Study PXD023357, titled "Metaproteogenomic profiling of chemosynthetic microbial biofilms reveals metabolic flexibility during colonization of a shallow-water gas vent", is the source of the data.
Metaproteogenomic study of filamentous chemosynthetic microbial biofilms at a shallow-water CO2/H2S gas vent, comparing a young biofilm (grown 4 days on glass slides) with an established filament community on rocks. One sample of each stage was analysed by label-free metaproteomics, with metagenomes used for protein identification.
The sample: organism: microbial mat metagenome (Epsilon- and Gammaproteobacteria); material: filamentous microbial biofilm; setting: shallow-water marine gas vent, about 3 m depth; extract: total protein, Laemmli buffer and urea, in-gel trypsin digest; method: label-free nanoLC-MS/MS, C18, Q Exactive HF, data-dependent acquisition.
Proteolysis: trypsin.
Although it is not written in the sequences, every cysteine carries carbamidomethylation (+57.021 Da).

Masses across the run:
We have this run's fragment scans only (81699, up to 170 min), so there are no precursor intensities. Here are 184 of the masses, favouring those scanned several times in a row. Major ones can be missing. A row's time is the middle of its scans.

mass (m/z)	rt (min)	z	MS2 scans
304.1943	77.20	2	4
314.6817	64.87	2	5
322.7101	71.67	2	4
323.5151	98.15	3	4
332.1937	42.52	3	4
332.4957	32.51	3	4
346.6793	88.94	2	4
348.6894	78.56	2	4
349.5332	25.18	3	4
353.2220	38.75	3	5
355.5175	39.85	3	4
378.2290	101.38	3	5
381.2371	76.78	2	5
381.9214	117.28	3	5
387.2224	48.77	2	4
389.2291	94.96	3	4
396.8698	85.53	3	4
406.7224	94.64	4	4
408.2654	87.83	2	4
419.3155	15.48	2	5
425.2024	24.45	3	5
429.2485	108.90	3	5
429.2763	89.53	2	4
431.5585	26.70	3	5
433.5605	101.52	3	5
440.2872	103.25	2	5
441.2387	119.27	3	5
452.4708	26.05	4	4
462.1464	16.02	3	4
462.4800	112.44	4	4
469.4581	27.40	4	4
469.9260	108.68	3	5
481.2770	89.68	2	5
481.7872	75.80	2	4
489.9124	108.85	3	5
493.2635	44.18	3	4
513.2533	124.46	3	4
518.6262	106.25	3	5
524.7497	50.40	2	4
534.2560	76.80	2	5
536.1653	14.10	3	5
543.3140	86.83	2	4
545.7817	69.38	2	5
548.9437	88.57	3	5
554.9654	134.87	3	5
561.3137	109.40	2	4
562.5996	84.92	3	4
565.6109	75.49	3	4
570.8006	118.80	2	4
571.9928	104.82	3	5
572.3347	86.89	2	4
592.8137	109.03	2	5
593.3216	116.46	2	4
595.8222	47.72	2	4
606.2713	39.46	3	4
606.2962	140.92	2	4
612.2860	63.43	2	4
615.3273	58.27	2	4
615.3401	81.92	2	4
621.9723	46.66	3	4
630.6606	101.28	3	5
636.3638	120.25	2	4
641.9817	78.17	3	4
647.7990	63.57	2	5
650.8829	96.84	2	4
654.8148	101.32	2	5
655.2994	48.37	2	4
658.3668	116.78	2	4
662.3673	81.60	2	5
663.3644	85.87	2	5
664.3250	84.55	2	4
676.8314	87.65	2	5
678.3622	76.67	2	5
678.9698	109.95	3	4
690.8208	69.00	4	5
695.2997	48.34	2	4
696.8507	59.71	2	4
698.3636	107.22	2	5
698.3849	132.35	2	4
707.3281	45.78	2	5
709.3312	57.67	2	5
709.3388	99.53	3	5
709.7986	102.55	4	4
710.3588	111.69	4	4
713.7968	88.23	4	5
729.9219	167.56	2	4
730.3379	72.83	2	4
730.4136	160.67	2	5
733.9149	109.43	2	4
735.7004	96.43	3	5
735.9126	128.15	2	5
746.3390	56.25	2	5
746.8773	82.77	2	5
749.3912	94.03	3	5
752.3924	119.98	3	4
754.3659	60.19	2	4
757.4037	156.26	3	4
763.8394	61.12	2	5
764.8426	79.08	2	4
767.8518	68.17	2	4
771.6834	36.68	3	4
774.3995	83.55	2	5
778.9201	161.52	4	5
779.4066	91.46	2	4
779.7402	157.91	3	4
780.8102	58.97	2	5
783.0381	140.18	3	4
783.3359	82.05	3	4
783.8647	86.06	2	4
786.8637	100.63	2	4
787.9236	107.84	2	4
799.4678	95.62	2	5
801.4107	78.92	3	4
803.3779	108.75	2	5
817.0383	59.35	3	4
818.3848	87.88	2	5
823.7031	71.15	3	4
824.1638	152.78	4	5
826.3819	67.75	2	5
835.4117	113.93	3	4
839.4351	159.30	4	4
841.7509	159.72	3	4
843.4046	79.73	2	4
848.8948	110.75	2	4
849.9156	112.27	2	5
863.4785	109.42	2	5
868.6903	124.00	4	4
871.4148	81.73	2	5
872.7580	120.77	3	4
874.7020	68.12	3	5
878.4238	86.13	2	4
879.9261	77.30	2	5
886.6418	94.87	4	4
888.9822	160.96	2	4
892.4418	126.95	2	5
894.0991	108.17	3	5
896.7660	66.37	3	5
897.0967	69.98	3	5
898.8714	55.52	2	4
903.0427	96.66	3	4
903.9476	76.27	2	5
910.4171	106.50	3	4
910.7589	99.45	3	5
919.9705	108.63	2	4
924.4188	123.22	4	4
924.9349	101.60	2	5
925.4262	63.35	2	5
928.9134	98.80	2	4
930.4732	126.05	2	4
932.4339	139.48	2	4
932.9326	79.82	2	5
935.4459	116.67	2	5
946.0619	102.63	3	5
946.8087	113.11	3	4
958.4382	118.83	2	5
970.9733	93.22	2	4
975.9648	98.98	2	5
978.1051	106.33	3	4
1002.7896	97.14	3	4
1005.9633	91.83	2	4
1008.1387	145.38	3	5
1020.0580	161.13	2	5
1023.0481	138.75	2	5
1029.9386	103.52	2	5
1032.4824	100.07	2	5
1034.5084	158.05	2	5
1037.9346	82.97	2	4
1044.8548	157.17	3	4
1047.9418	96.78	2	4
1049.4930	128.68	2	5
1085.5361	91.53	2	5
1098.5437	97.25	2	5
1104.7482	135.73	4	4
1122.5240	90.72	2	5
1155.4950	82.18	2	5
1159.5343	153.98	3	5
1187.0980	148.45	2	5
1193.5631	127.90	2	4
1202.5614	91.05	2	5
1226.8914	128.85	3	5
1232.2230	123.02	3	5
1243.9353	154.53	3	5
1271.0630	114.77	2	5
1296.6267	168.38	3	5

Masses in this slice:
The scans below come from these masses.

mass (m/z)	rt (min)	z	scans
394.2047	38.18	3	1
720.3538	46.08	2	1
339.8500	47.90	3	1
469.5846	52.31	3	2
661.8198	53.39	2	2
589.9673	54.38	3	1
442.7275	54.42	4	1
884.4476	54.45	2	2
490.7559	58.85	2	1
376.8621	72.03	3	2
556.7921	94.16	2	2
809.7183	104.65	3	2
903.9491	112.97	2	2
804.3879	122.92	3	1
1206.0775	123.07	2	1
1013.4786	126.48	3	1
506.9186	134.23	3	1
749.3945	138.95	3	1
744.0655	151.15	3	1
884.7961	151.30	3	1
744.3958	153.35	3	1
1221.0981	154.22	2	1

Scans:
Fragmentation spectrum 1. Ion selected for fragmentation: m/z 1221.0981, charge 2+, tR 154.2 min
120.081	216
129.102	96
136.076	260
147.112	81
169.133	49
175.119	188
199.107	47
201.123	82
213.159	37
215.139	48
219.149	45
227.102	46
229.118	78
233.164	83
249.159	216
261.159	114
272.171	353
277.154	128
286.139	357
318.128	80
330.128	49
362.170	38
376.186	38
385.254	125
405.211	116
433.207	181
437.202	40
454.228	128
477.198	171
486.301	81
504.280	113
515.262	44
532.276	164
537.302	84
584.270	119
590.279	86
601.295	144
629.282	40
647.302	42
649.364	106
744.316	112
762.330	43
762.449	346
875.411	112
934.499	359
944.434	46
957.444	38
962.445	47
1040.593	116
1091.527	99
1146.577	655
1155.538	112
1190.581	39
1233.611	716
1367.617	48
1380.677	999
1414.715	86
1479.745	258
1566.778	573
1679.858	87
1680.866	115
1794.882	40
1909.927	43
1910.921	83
Top candidate: GDLFVDDISVFSPDGDIYTLPR, 99%
Annotation:
1380.677,y12
1233.611,y11
1146.577,y10
1566.778,y14
934.499,y8
286.139,b3
272.171,y2
762.449,y6
136.076,Imm-Y
1479.745,y13
120.081,Imm-F
249.159,internal-IY-CO
175.119,y1
433.207,b4
477.198,internal-FVDD
532.276,b5
277.154,internal-IY
385.254,y3
405.211,a4
1680.866,y15 13C
261.159,internal-LF
504.280,a5
875.411,b8
744.316,b7-H2O
649.364,y5
1679.858,y15
1910.921,y17 13C
233.164,internal-LF-CO
201.123,internal-IS
486.301,y4
229.118,internal-DL
330.128,internal-VDD
215.139,internal-TL
962.445,b9
944.434,b9-H2O
1909.927,y17
762.330,b7
647.302,b6
1794.882,y16
1190.581,b11-H2O
362.170,internal-FVD
376.186,internal-DLF

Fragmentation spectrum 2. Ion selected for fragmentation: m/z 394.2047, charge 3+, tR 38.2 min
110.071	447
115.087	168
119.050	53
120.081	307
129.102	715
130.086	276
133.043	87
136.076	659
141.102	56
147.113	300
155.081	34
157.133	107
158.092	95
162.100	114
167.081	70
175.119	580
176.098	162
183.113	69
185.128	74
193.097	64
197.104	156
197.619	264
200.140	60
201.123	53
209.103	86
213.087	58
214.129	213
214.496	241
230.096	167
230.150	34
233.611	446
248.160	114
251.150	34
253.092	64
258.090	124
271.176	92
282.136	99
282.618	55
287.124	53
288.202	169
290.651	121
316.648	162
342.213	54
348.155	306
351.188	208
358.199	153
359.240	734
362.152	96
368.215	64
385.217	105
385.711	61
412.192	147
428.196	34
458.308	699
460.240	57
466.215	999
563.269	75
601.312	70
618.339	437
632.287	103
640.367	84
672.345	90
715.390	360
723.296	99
Top candidate: GRHDPCVAIR, 75% / GRHDPCVALR, 25%
Annotation for the first candidate:
466.215,b4
359.240,y3
458.308,y4
175.119,y1
110.071,Imm-H
233.611,b4++
618.339,y5
715.390,y6
214.129,b2
351.188,b3
288.202,y2
230.096,internal-PC-CO
176.098,b3++
197.104,b2-NH3
358.199,y6++
258.090,internal-PC
157.133,internal-AI-CO
282.136,b5++
723.296,b6
362.152,b6++
158.092,y1-NH3
271.176,y2-NH3
133.043,Imm-C(cam)
563.269,b5
185.128,internal-AI
601.312,y5-NH3
253.092,internal-HD
213.087,internal-DP
342.213,y3-NH3
428.196,internal-PCVA

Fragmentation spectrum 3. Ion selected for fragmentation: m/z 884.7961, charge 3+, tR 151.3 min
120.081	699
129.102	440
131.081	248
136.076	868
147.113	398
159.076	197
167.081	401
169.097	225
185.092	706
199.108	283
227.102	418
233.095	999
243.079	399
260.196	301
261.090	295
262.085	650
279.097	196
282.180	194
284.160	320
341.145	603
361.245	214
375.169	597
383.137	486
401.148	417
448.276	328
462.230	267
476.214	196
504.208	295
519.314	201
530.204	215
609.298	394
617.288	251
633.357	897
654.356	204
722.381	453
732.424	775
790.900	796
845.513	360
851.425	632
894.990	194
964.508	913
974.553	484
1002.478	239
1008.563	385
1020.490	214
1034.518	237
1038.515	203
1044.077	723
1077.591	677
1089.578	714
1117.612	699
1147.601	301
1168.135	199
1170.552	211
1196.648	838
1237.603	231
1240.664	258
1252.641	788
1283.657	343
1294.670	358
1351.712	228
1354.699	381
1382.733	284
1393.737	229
Top candidate: EMGTFANLRPAIVYDELVNASTLK, 99%
Annotation:
233.095,a2
633.357,y6
136.076,Imm-Y
1196.648,y22++
1252.641,y11
732.424,y7
1044.077,y19++
1089.578,y10
120.081,Imm-F
1117.612,y20++
974.553,y9
129.102,y1-H2O
401.148,b4-H2O
243.079,b2-H2O
147.113,y1
1008.563,y18++
845.513,y8
1283.657,b12-H2O
448.276,y4
260.196,y2
261.090,b2
1382.733,b13-H2O
131.081,internal-GT-CO
1002.478,b9-H2O
1351.712,y12
169.097,internal-PA
361.245,y3
1020.490,b9
519.314,y5
1168.135,y21++
159.076,internal-GT
279.097,internal-YD
894.990,y16++
282.180,internal-PAI

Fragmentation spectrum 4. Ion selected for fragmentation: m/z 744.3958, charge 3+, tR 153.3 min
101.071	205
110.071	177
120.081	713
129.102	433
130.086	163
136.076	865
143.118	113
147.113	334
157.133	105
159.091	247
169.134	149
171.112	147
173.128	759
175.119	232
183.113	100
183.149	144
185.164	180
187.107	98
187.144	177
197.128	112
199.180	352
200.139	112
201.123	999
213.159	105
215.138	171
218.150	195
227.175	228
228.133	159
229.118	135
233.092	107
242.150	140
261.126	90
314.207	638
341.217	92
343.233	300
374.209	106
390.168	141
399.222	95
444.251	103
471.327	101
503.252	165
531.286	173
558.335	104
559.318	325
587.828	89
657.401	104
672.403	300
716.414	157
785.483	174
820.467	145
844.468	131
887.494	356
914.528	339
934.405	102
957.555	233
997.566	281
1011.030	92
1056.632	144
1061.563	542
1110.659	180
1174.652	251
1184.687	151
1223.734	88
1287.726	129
Top candidate: YN[Deamidated]NQGWGLLQVLQNMKPVK, 70% / YNN[Deamidated]QGWGLLQVLQNMKPVK, 15% / YNNQ[Deamidated]GWGLLQVLQNMKPVK, 5%
Annotation for the first candidate:
136.076,Imm-Y
129.102,y1-H2O
147.113,y1
343.233,y3
159.091,Imm-W
957.555,y8
101.071,Imm-Q
130.086,y1-NH3
716.414,y6
1184.687,y10
1056.632,y9
844.468,y7
934.405,b8
471.327,y4
341.217,internal-LQV

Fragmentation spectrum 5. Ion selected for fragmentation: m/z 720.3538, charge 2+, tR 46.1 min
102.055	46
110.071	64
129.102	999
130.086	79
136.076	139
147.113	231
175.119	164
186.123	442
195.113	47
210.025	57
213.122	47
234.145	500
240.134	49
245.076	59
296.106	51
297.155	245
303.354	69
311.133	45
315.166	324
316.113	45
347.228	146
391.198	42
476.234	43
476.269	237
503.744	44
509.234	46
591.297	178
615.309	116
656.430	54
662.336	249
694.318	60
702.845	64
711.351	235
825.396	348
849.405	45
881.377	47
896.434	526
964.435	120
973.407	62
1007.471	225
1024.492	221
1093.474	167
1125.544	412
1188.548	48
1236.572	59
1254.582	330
Top candidate: GKETQAYADEISK, 99%
Annotation:
129.102,y1-H2O
896.434,y8
234.145,y2
186.123,b2
1125.544,y10
825.396,y7
1254.582,y11
315.166,b3
662.336,y6
297.155,b3-H2O
476.269,y4
711.351,parent-H2O++
147.113,y1
1007.471,y9-NH3
1024.492,y9
591.297,y5
1093.474,b10
347.228,y3
136.076,Imm-Y
964.435,b9
615.309,b6
130.086,y1-NH3
1236.572,y11-H2O
245.076,internal-DE
1188.548,b11-H2O
102.055,Imm-E
849.405,b8
316.113,internal-ADE
503.744,y9-H2O++

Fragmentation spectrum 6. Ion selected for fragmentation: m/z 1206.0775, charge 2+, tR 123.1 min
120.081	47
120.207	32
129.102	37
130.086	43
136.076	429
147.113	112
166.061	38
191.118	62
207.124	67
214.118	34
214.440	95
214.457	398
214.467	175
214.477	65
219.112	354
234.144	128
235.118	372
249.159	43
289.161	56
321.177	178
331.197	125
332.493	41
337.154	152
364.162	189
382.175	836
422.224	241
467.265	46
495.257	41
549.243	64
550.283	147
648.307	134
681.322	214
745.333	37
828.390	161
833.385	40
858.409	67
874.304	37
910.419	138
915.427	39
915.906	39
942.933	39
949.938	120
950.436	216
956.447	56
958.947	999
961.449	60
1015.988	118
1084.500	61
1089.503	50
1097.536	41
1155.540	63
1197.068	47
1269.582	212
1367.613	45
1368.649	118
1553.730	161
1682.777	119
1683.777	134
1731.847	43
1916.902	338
Top candidate: AFYIPHEGQVNAQQFMQTSSK, 99%
Annotation:
958.947,y17++
382.175,b3
136.076,Imm-Y
235.118,internal-PH
219.112,b2
1916.902,y17
422.224,y4
950.436,y17-NH3++
681.322,y6
1269.582,y11
364.162,b3-H2O
321.177,y3
1553.730,y14
828.390,y7
550.283,y5
910.419,y16++
1683.777,y15 13C
648.307,internal-PHEGQV
234.144,y2
949.938,y17-H2O++
1682.777,y15
1368.649,y12
147.113,y1
858.409,b7
207.124,internal-PH-CO
549.243,internal-PHEGQ
1155.540,y10
191.118,a2
1084.500,y9
956.447,y8
1089.503,b19++
1197.068,parent-H2O++
120.081,Imm-F
467.265,a4
130.086,y1-NH3
495.257,b4
833.385,y15-NH3++
915.427,b8
129.102,y1-H2O
214.118,internal-VN

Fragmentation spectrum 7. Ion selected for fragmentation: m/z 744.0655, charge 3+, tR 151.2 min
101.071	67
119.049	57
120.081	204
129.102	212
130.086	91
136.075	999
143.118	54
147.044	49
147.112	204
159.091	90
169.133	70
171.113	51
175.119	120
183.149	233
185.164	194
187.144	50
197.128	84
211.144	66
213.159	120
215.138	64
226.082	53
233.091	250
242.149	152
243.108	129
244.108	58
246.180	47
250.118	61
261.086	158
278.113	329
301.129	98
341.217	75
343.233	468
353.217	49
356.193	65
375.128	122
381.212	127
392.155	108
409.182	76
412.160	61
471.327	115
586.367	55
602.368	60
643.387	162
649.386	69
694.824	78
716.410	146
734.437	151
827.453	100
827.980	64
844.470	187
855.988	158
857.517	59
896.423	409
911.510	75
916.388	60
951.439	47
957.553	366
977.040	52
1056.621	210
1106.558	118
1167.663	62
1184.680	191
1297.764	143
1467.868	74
Top candidate: YNNQGWGLLQVLQNMKPVK, 99%
Annotation:
136.075,Imm-Y
343.233,y3
957.553,y8
278.113,b2
129.102,y1-H2O
1056.621,y9
147.112,y1
185.164,internal-VL-CO
1184.680,y10
844.470,y7
261.086,b2-NH3
855.988,y15++
242.149,internal-LQ
734.437,y13++
716.410,y6
1297.764,y11
243.108,internal-NQ
375.128,b3-NH3
213.159,internal-VL
471.327,y4
392.155,b3
301.129,internal-GWG
130.086,y1-NH3
159.091,Imm-W
197.128,internal-PV
911.510,y16-NH3++
341.217,internal-LQV
1467.868,y13
169.133,internal-PV-CO
649.386,y11++
101.071,Imm-Q
356.193,internal-LQN
1167.663,y10-NH3
250.118,a2
916.388,b8-NH3
602.368,y5
244.108,internal-GW
143.118,internal-GL-CO
977.040,y17++
171.113,internal-GL
246.180,y2

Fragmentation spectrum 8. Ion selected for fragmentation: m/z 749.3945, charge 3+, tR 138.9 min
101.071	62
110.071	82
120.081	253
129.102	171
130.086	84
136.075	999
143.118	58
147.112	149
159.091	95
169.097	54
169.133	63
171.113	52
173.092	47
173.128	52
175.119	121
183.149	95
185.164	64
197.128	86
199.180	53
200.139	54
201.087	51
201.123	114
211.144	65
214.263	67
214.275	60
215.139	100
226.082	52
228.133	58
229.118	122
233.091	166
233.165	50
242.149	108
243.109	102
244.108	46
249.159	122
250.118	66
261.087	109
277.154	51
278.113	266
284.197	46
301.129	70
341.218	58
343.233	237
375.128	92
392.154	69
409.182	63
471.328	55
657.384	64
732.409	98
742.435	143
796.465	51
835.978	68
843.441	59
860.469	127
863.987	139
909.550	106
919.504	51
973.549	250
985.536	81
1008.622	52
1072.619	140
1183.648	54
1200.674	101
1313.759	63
Compared with scan 7, the neutral mass is about 15.99 Da heavier. Recurring here: that scan's b2, b3, y1, y3 and y4. Moved by the same mass: that scan's y6 to 732.409, y7 to 860.469, y8 to 973.549, y9 to 1072.619, y10 to 1200.674.
Top candidate: YNNQGWGLLQVLQNM[Oxidation]KPVK, 99%
Annotation:
136.075,Imm-Y
278.113,b2
973.549,y8
343.233,y3
129.102,y1-H2O
147.112,y1
742.435,y13++
1072.619,y9
863.987,y15++
860.469,y7
261.087,b2-NH3
242.149,internal-LQ
909.550,y8-CH4SO
243.109,internal-NQ
1200.674,y10
732.409,y6
159.091,Imm-W
375.128,b3-NH3
197.128,internal-PV
130.086,y1-NH3
301.129,internal-GWG
392.154,b3
250.118,a2
657.384,y11++
1313.759,y11
169.133,internal-PV-CO
101.071,Imm-Q
843.441,y7-NH3
143.118,internal-GL-CO
228.133,internal-QV
341.218,internal-LQV
471.328,y4
200.139,internal-QV-CO
1183.648,y10-NH3
171.113,internal-GL
1008.622,y9-CH4SO
796.465,y7-CH4SO
919.504,y16-NH3++
284.197,internal-GLL
244.108,internal-GW

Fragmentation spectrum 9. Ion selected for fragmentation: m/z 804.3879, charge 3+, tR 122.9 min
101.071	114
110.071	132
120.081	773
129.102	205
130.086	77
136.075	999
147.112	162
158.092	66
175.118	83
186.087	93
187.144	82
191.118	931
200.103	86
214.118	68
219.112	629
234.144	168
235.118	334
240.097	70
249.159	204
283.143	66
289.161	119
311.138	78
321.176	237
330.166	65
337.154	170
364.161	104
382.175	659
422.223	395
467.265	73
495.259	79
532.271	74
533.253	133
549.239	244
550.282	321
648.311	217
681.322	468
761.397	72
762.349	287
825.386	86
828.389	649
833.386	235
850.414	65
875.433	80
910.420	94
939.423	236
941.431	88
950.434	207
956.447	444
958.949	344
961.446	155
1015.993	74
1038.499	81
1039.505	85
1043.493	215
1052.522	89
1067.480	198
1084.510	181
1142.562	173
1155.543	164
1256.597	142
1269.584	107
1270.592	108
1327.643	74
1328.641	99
The same neutral mass as scan 6, in a different charge state and at about the same time. Shared peaks include scan 6's y6, y7, y8, y9, y10, y11, y16++ and y17++.
Top candidate: AFYIPHEGQVNAQQFMQTSSK, 99%
Annotation:
136.075,Imm-Y
191.118,a2
120.081,Imm-F
382.175,b3
828.389,y7
219.112,b2
681.322,y6
956.447,y8
422.223,y4
958.949,y17++
235.118,internal-PH
550.282,y5
549.239,internal-PHEGQ
321.176,y3
939.423,y8-NH3
833.386,y15-NH3++
648.311,internal-PHEGQV
1043.493,b9
950.434,y17-NH3++
129.102,y1-H2O
1067.480,y9-NH3
1084.510,y9
1142.562,b10
234.144,y2
1155.543,y10
147.112,y1
1256.597,b11
533.253,y5-NH3
110.071,Imm-H
101.071,Imm-Q
1270.592,y11 13C
1269.584,y11
364.161,b3-H2O
1328.641,b12 13C
910.420,y16++
186.087,internal-GQ
200.103,internal-AQ
495.259,b4
311.138,internal-FY
130.086,y1-NH3
532.271,y5-H2O
1327.643,b12
467.265,a4
214.118,internal-VN
158.092,internal-GQ-CO
283.143,internal-FY-CO

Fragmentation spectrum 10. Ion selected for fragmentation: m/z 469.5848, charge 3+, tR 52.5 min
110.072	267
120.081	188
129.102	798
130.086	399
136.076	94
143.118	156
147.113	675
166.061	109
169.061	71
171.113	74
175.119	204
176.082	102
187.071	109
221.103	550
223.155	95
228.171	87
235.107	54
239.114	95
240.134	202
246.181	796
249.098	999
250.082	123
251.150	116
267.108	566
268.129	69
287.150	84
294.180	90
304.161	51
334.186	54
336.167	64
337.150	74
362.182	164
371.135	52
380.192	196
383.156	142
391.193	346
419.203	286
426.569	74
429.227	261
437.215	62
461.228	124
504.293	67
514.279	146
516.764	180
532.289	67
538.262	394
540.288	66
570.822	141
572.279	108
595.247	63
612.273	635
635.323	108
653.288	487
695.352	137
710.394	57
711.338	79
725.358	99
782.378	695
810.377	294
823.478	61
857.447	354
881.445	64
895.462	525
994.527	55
Top candidate: unassigned

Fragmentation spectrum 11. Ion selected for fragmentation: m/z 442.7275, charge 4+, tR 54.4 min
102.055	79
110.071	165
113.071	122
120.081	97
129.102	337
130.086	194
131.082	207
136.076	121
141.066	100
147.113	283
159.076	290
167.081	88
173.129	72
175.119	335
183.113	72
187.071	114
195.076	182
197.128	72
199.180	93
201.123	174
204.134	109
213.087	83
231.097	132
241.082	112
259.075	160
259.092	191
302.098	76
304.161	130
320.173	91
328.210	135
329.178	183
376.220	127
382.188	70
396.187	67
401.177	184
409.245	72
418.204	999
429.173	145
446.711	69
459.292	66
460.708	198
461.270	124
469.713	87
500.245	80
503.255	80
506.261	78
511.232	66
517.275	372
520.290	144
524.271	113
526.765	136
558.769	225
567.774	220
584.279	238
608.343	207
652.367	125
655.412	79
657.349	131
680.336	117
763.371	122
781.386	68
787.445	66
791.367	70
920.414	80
Top candidate: no peptide assigned

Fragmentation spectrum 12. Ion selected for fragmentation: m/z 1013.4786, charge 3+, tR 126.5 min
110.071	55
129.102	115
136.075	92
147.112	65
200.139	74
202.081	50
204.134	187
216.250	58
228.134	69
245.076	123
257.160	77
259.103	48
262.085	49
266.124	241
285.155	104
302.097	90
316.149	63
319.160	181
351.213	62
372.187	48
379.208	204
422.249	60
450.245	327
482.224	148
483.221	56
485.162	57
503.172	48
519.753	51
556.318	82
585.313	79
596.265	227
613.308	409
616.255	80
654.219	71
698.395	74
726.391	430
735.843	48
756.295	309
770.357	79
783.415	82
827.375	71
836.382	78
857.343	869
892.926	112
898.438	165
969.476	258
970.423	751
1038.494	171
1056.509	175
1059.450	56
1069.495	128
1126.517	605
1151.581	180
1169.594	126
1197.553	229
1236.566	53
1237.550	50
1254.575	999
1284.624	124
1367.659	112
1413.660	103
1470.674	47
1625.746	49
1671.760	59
Top candidate: AGHLAYIGDASIDEGSNIGAGVITCNYDGK, 99%
Annotation:
1254.575,y12
857.343,y7
970.423,y8
1126.517,y10
726.391,b7
613.308,b6
450.245,b5
756.295,y6
969.476,b10
266.124,b3
1197.553,y11
596.265,y5
379.208,b4
204.134,y2
319.160,y3
1151.581,b12-H2O
1056.509,b11
1038.494,b11-H2O
898.438,b9
482.224,y4
1069.495,y9
1169.594,b12
1284.624,b13
245.076,internal-DE
129.102,y1-H2O
1367.659,y13
892.926,b18++
285.155,internal-NIG
1413.660,b14
136.075,Imm-Y
302.097,internal-DEG
783.415,b8
770.357,b16-H2O++
585.313,a6
836.382,b17++
200.139,internal-NI-CO
698.395,a7
827.375,b17-H2O++
228.134,internal-NI
147.112,y1
316.149,internal-SID
351.213,a4
422.249,a5
1671.760,b17
110.071,Imm-H
1236.566,y12-H2O
519.753,b11-H2O++
1237.550,y12-NH3
202.081,internal-SN
262.085,internal-TC
1625.746,y16
735.843,b15++
372.187,internal-GSNI
259.103,internal-GSN
1470.674,b15

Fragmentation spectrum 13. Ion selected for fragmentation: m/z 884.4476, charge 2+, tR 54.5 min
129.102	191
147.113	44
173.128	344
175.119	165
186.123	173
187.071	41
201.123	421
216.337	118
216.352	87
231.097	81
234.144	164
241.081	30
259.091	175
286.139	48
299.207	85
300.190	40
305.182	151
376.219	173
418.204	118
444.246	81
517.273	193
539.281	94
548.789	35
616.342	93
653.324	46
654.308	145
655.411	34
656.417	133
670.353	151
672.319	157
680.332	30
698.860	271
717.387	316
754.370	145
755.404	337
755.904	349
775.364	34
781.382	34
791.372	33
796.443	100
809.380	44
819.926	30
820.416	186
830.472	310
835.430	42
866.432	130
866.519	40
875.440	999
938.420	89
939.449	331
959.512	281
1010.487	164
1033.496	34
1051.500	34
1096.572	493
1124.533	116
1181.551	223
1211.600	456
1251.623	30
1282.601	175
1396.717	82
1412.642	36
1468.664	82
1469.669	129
Top candidate: no peptide assigned

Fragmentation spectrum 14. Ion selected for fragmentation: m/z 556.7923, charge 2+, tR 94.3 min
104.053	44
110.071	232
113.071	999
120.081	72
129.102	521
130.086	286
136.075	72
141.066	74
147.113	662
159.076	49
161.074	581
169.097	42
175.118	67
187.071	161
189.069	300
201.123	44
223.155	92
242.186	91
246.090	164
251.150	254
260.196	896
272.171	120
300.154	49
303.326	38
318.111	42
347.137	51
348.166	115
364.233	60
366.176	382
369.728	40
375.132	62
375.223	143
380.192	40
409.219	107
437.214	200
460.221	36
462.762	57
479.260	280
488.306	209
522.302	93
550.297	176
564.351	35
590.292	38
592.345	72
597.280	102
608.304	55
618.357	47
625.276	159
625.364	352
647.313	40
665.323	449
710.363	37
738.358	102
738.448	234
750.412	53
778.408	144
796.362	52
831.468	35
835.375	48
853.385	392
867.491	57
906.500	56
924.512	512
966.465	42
Top candidate: GMGELHLDIK, 99%
Annotation:
260.196,y2
147.113,y1
161.074,a2
129.102,y1-H2O
924.512,y8
853.385,b8
366.176,internal-HLD
625.364,y5
189.069,b2
130.086,y1-NH3
479.260,internal-LHLD
251.150,internal-LH
738.448,y6
110.071,Imm-H
488.306,y4
437.214,internal-GELH
246.090,b3
187.071,internal-GE
625.276,b6
375.223,y3
597.280,a6
738.358,b7
223.155,internal-LH-CO
242.186,y2-H2O
375.132,b4
364.233,internal-LHL
462.762,y8++
867.491,y7
906.500,y8-H2O
347.137,a4
159.076,internal-GE-CO
300.154,internal-GEL
835.375,b8-H2O
104.053,Imm-M
966.465,b9
318.111,internal-MGE
380.192,internal-ELH
369.728,y6++
710.363,a7

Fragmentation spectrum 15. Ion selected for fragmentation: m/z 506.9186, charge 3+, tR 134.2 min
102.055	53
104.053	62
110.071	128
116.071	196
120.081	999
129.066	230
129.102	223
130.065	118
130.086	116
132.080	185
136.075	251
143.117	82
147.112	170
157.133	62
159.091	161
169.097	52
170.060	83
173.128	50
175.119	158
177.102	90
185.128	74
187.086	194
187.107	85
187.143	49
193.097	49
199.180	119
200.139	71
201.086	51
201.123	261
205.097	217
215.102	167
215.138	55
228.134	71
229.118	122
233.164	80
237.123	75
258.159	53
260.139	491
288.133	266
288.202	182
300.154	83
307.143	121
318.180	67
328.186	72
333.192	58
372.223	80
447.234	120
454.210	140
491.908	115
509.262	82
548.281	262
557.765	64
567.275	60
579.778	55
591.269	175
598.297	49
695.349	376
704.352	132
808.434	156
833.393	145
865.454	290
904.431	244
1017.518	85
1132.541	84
Top candidate: TWVDLAELHFCK, 99%
Annotation:
120.081,Imm-F
260.139,a2
288.133,b2
904.431,y7
129.102,y1-H2O
591.269,y4
147.112,y1
159.091,Imm-W
833.393,y6
454.210,y3
704.352,y5
110.071,Imm-H
307.143,y2
130.086,y1-NH3
1017.518,y8
1132.541,y9
300.154,internal-DLA
509.262,y8++
328.186,internal-VDL
557.765,y9-H2O++
102.055,Imm-E

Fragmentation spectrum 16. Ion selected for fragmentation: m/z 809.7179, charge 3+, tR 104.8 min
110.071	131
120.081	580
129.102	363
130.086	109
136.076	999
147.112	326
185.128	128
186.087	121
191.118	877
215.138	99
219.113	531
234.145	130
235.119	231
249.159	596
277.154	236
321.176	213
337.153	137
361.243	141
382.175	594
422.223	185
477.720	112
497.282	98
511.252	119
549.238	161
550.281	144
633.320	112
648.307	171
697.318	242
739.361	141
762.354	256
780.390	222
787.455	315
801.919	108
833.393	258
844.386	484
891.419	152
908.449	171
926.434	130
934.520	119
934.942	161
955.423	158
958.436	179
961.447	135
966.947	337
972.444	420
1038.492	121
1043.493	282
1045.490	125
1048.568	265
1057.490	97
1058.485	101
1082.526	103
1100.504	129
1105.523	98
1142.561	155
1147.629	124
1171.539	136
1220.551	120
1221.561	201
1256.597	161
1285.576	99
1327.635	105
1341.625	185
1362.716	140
Against scan 9, this peptide measures about 15.99 Da heavier. Shared peaks include that scan's b10, b11, b12, y1, y2, y3, y4 and y5. Moved by the same mass: scan 9's y6 to 697.318, y7 to 844.386, y8 to 972.444, y9 to 1100.504, y10 to 1171.539.
Top candidate: AFYIPHEGQVNAQQFM[Oxidation]QTSSK, 99%
Annotation:
136.076,Imm-Y
191.118,a2
249.159,internal-YI-CO
382.175,b3
120.081,Imm-F
219.113,b2
844.386,y7
972.444,y8
129.102,y1-H2O
966.947,y17++
147.112,y1
1043.493,b9
697.318,y6
277.154,internal-YI
235.119,internal-PH
780.390,y7-CH4SO
321.176,y3
422.223,y4
958.436,y17-NH3++
648.307,internal-PHEGQV
908.449,y8-CH4SO
934.942,y17-CH4SO++
549.238,internal-PHEGQ
1256.597,b11
955.423,y8-NH3
1142.561,b10
550.281,y5
1171.539,y10
110.071,Imm-H
234.145,y2
1100.504,y9
186.087,internal-GQ
633.320,y6-CH4SO
477.720,y8-H2O++
130.086,y1-NH3
1327.635,b12
1285.576,y11

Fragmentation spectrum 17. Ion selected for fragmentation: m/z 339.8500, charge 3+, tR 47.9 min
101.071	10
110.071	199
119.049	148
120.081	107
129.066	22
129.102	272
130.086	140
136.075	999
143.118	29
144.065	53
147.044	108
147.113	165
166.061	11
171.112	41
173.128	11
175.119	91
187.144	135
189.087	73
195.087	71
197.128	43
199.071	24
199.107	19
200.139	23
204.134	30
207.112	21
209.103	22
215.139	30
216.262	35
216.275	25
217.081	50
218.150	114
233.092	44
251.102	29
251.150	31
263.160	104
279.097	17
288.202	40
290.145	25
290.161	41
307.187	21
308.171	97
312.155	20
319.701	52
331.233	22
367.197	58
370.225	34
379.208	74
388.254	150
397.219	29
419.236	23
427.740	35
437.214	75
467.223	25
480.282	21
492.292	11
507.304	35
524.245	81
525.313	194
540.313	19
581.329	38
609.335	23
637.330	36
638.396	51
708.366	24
Top candidate: YDTIHGIAK, 99%
Annotation:
136.075,Imm-Y
129.102,y1-H2O
110.071,Imm-H
525.313,y5
147.113,y1
388.254,y4
130.086,y1-NH3
187.144,internal-TI-CO
218.150,y2
263.160,y5++
308.171,internal-IHG
379.208,internal-HGIA
189.087,internal-DT-CO
195.087,internal-HG
319.701,y6++
638.396,y6
217.081,internal-DT
197.128,internal-TI-H2O
171.112,internal-GI
427.740,y8++
370.225,y7++
251.150,internal-IH
215.139,internal-TI
143.118,internal-GI-CO
251.102,a2
467.223,internal-DTIH
199.071,internal-DT-H2O
200.139,y2-H2O
331.233,y3
279.097,b2

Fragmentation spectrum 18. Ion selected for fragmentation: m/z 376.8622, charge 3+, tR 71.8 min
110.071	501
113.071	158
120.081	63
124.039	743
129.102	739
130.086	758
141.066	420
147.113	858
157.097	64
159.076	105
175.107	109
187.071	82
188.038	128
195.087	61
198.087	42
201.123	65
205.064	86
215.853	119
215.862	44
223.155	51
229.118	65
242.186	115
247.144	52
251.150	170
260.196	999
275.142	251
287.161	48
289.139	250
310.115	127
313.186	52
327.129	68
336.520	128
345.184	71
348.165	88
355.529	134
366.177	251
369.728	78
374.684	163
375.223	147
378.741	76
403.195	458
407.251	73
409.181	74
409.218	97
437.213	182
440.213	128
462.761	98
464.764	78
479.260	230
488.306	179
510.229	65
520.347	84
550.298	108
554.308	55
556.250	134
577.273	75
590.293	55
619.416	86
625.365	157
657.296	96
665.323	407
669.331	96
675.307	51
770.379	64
Relative to scan 14, this peptide measures about 15.99 Da heavier. Shared peaks include that scan's y1, y2, y3, y4, y5, y6++ and y8++. Moved by the same mass: scan 14's b2 to 205.064.
Top candidate: GM[Oxidation]GELHLDIK, 99%
Annotation:
260.196,y2
147.113,y1
130.086,y1-NH3
129.102,y1-H2O
110.071,Imm-H
141.066,b2-CH4SO
366.177,internal-HLD
479.260,internal-LHLD
437.213,internal-GELH
488.306,y4
625.365,y5
375.223,y3
355.529,parent-CH4SO+++
440.213,b5-CH4SO
242.186,y2-H2O
462.761,y8++
205.064,b2
369.728,y6++
577.273,b6-CH4SO
327.129,b4-CH4SO
313.186,y5++
198.087,b3-CH4SO

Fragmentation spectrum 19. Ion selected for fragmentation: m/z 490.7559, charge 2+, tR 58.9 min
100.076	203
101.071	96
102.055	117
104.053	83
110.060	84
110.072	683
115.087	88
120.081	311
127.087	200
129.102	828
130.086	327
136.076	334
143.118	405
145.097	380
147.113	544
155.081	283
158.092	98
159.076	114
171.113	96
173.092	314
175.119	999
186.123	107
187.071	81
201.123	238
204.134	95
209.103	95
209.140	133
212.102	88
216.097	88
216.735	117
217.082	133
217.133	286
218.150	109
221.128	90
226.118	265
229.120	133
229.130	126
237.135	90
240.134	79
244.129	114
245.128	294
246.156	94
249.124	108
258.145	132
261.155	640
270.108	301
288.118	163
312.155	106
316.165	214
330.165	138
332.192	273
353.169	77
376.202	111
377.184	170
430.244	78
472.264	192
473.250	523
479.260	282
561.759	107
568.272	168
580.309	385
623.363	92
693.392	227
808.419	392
Top candidate: ATDLTFANK, 99%
Annotation:
129.102,y1-H2O
261.155,y2
147.113,y1
808.419,y7
580.309,y5
145.097,a2
130.086,y1-NH3
173.092,b2
120.081,Imm-F
270.108,b3-H2O
155.081,b2-H2O
479.260,y4
332.192,y3
693.392,y6
288.118,b3
330.165,internal-TDL
244.129,y2-NH3
312.155,internal-TDL-H2O
240.134,y4++

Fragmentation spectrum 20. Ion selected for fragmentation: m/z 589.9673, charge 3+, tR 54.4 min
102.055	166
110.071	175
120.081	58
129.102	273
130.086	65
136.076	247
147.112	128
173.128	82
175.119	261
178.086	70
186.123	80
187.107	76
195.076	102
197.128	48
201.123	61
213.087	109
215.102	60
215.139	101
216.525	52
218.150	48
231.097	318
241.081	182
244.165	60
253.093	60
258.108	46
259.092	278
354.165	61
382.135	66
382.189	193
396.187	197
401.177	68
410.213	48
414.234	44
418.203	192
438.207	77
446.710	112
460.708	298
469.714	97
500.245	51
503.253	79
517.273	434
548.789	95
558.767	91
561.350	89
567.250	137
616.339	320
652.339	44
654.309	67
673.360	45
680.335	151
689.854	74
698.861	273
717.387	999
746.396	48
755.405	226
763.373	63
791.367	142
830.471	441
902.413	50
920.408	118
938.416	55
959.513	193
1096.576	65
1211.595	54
Top candidate: none found

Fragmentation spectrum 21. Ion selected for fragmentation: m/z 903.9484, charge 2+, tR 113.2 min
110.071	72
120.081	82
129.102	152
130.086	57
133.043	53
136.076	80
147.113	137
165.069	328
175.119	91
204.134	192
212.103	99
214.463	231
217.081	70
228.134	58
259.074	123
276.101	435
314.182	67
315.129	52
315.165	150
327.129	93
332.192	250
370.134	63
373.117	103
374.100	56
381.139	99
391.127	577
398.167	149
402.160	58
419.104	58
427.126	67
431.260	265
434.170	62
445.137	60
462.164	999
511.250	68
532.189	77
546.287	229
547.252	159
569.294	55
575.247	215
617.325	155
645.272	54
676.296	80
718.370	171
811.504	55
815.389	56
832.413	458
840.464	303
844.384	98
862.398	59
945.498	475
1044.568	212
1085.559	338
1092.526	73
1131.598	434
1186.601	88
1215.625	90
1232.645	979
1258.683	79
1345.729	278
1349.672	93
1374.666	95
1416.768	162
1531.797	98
Top candidate: M[Oxidation]QDAITSVINTADVQGK, 99%
Annotation:
462.164,b4
1232.645,y12
391.127,b3
945.498,y9
832.413,y8
276.101,b2
1131.598,y11
1345.729,y13
431.260,y4
332.192,y3
546.287,y5
575.247,b5
1044.568,y10
204.134,y2
718.370,y7
1416.768,y14
547.252,a5
617.325,y6
129.102,y1-H2O
315.165,y3-NH3
398.167,b4-CH4SO
147.113,y1
259.074,b2-NH3
373.117,b3-H2O
212.103,b2-CH4SO
844.384,b8-H2O
1531.797,y15
327.129,b3-CH4SO
1215.625,y12-NH3
676.296,b6
511.250,b5-CH4SO
314.182,y3-H2O
434.170,a4
445.137,b4-NH3
862.398,b8
228.134,internal-IN
402.160,internal-NTAD
130.086,y1-NH3
374.100,b3-NH3
815.389,y8-NH3
315.129,internal-QDA

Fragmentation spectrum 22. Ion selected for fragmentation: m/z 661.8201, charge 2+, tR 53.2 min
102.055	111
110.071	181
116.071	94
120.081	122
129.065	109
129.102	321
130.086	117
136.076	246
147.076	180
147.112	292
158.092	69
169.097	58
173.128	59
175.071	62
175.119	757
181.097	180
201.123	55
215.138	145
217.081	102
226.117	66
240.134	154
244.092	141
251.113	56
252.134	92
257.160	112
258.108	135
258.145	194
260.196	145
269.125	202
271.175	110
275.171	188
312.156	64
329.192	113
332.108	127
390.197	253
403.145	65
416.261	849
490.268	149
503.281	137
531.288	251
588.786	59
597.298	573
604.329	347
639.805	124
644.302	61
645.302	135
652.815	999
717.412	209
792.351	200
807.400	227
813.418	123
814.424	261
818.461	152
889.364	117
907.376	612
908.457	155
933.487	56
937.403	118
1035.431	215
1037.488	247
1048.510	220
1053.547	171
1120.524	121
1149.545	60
Top candidate: ERETFEDQIR, 99%
Annotation:
652.815,parent-H2O++
416.261,y3
175.119,y1
907.376,b7
597.298,y9++
531.288,y4
1037.488,y8
807.400,y6
1035.431,b8
269.125,b2-NH3
792.351,b6
244.092,internal-DQ
645.302,b5-H2O
120.081,Imm-F
889.364,b7-H2O
102.055,a1
271.175,y2-NH3
158.092,y1-NH3
588.786,y9-NH3++

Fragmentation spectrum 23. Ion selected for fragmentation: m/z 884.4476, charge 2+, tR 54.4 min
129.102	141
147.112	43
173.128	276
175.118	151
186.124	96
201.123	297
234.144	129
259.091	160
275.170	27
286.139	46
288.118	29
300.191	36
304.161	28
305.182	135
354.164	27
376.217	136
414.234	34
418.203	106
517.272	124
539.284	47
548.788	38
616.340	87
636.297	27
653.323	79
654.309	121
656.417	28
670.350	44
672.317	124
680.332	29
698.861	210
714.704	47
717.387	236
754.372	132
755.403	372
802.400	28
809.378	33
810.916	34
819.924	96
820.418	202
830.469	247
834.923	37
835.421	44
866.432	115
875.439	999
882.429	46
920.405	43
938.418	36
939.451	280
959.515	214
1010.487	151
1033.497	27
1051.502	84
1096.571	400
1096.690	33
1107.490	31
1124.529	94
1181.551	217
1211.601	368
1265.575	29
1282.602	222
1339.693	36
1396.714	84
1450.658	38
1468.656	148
Top candidate: no confident match

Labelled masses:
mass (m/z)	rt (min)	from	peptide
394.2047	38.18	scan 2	GRHDPCVAIR (I or L uncertain)
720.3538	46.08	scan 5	GKETQAYADEISK
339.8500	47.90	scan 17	YDTIHGIAK
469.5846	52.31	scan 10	unlabelled
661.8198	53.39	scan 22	ERETFEDQIR
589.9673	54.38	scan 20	unlabelled
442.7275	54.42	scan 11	unlabelled
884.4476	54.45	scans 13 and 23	unlabelled
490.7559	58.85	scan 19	ATDLTFANK
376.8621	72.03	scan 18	GM[Oxidation]GELHLDIK
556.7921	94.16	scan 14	GMGELHLDIK
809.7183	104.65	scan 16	AFYIPHEGQVNAQQFM[Oxidation]QTSSK
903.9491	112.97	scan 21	M[Oxidation]QDAITSVINTADVQGK
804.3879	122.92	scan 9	AFYIPHEGQVNAQQFMQTSSK
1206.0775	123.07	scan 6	AFYIPHEGQVNAQQFMQTSSK
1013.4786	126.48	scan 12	AGHLAYIGDASIDEGSNIGAGVITCNYDGK
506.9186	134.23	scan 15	TWVDLAELHFCK
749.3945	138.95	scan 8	YNNQGWGLLQVLQNM[Oxidation]KPVK
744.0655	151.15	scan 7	YNNQGWGLLQVLQNMKPVK
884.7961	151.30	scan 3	EMGTFANLRPAIVYDELVNASTLK
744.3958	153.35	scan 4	YN[Deamidated]NQGWGLLQVLQNMKPVK (site uncertain)
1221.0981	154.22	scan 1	GDLFVDDISVFSPDGDIYTLPR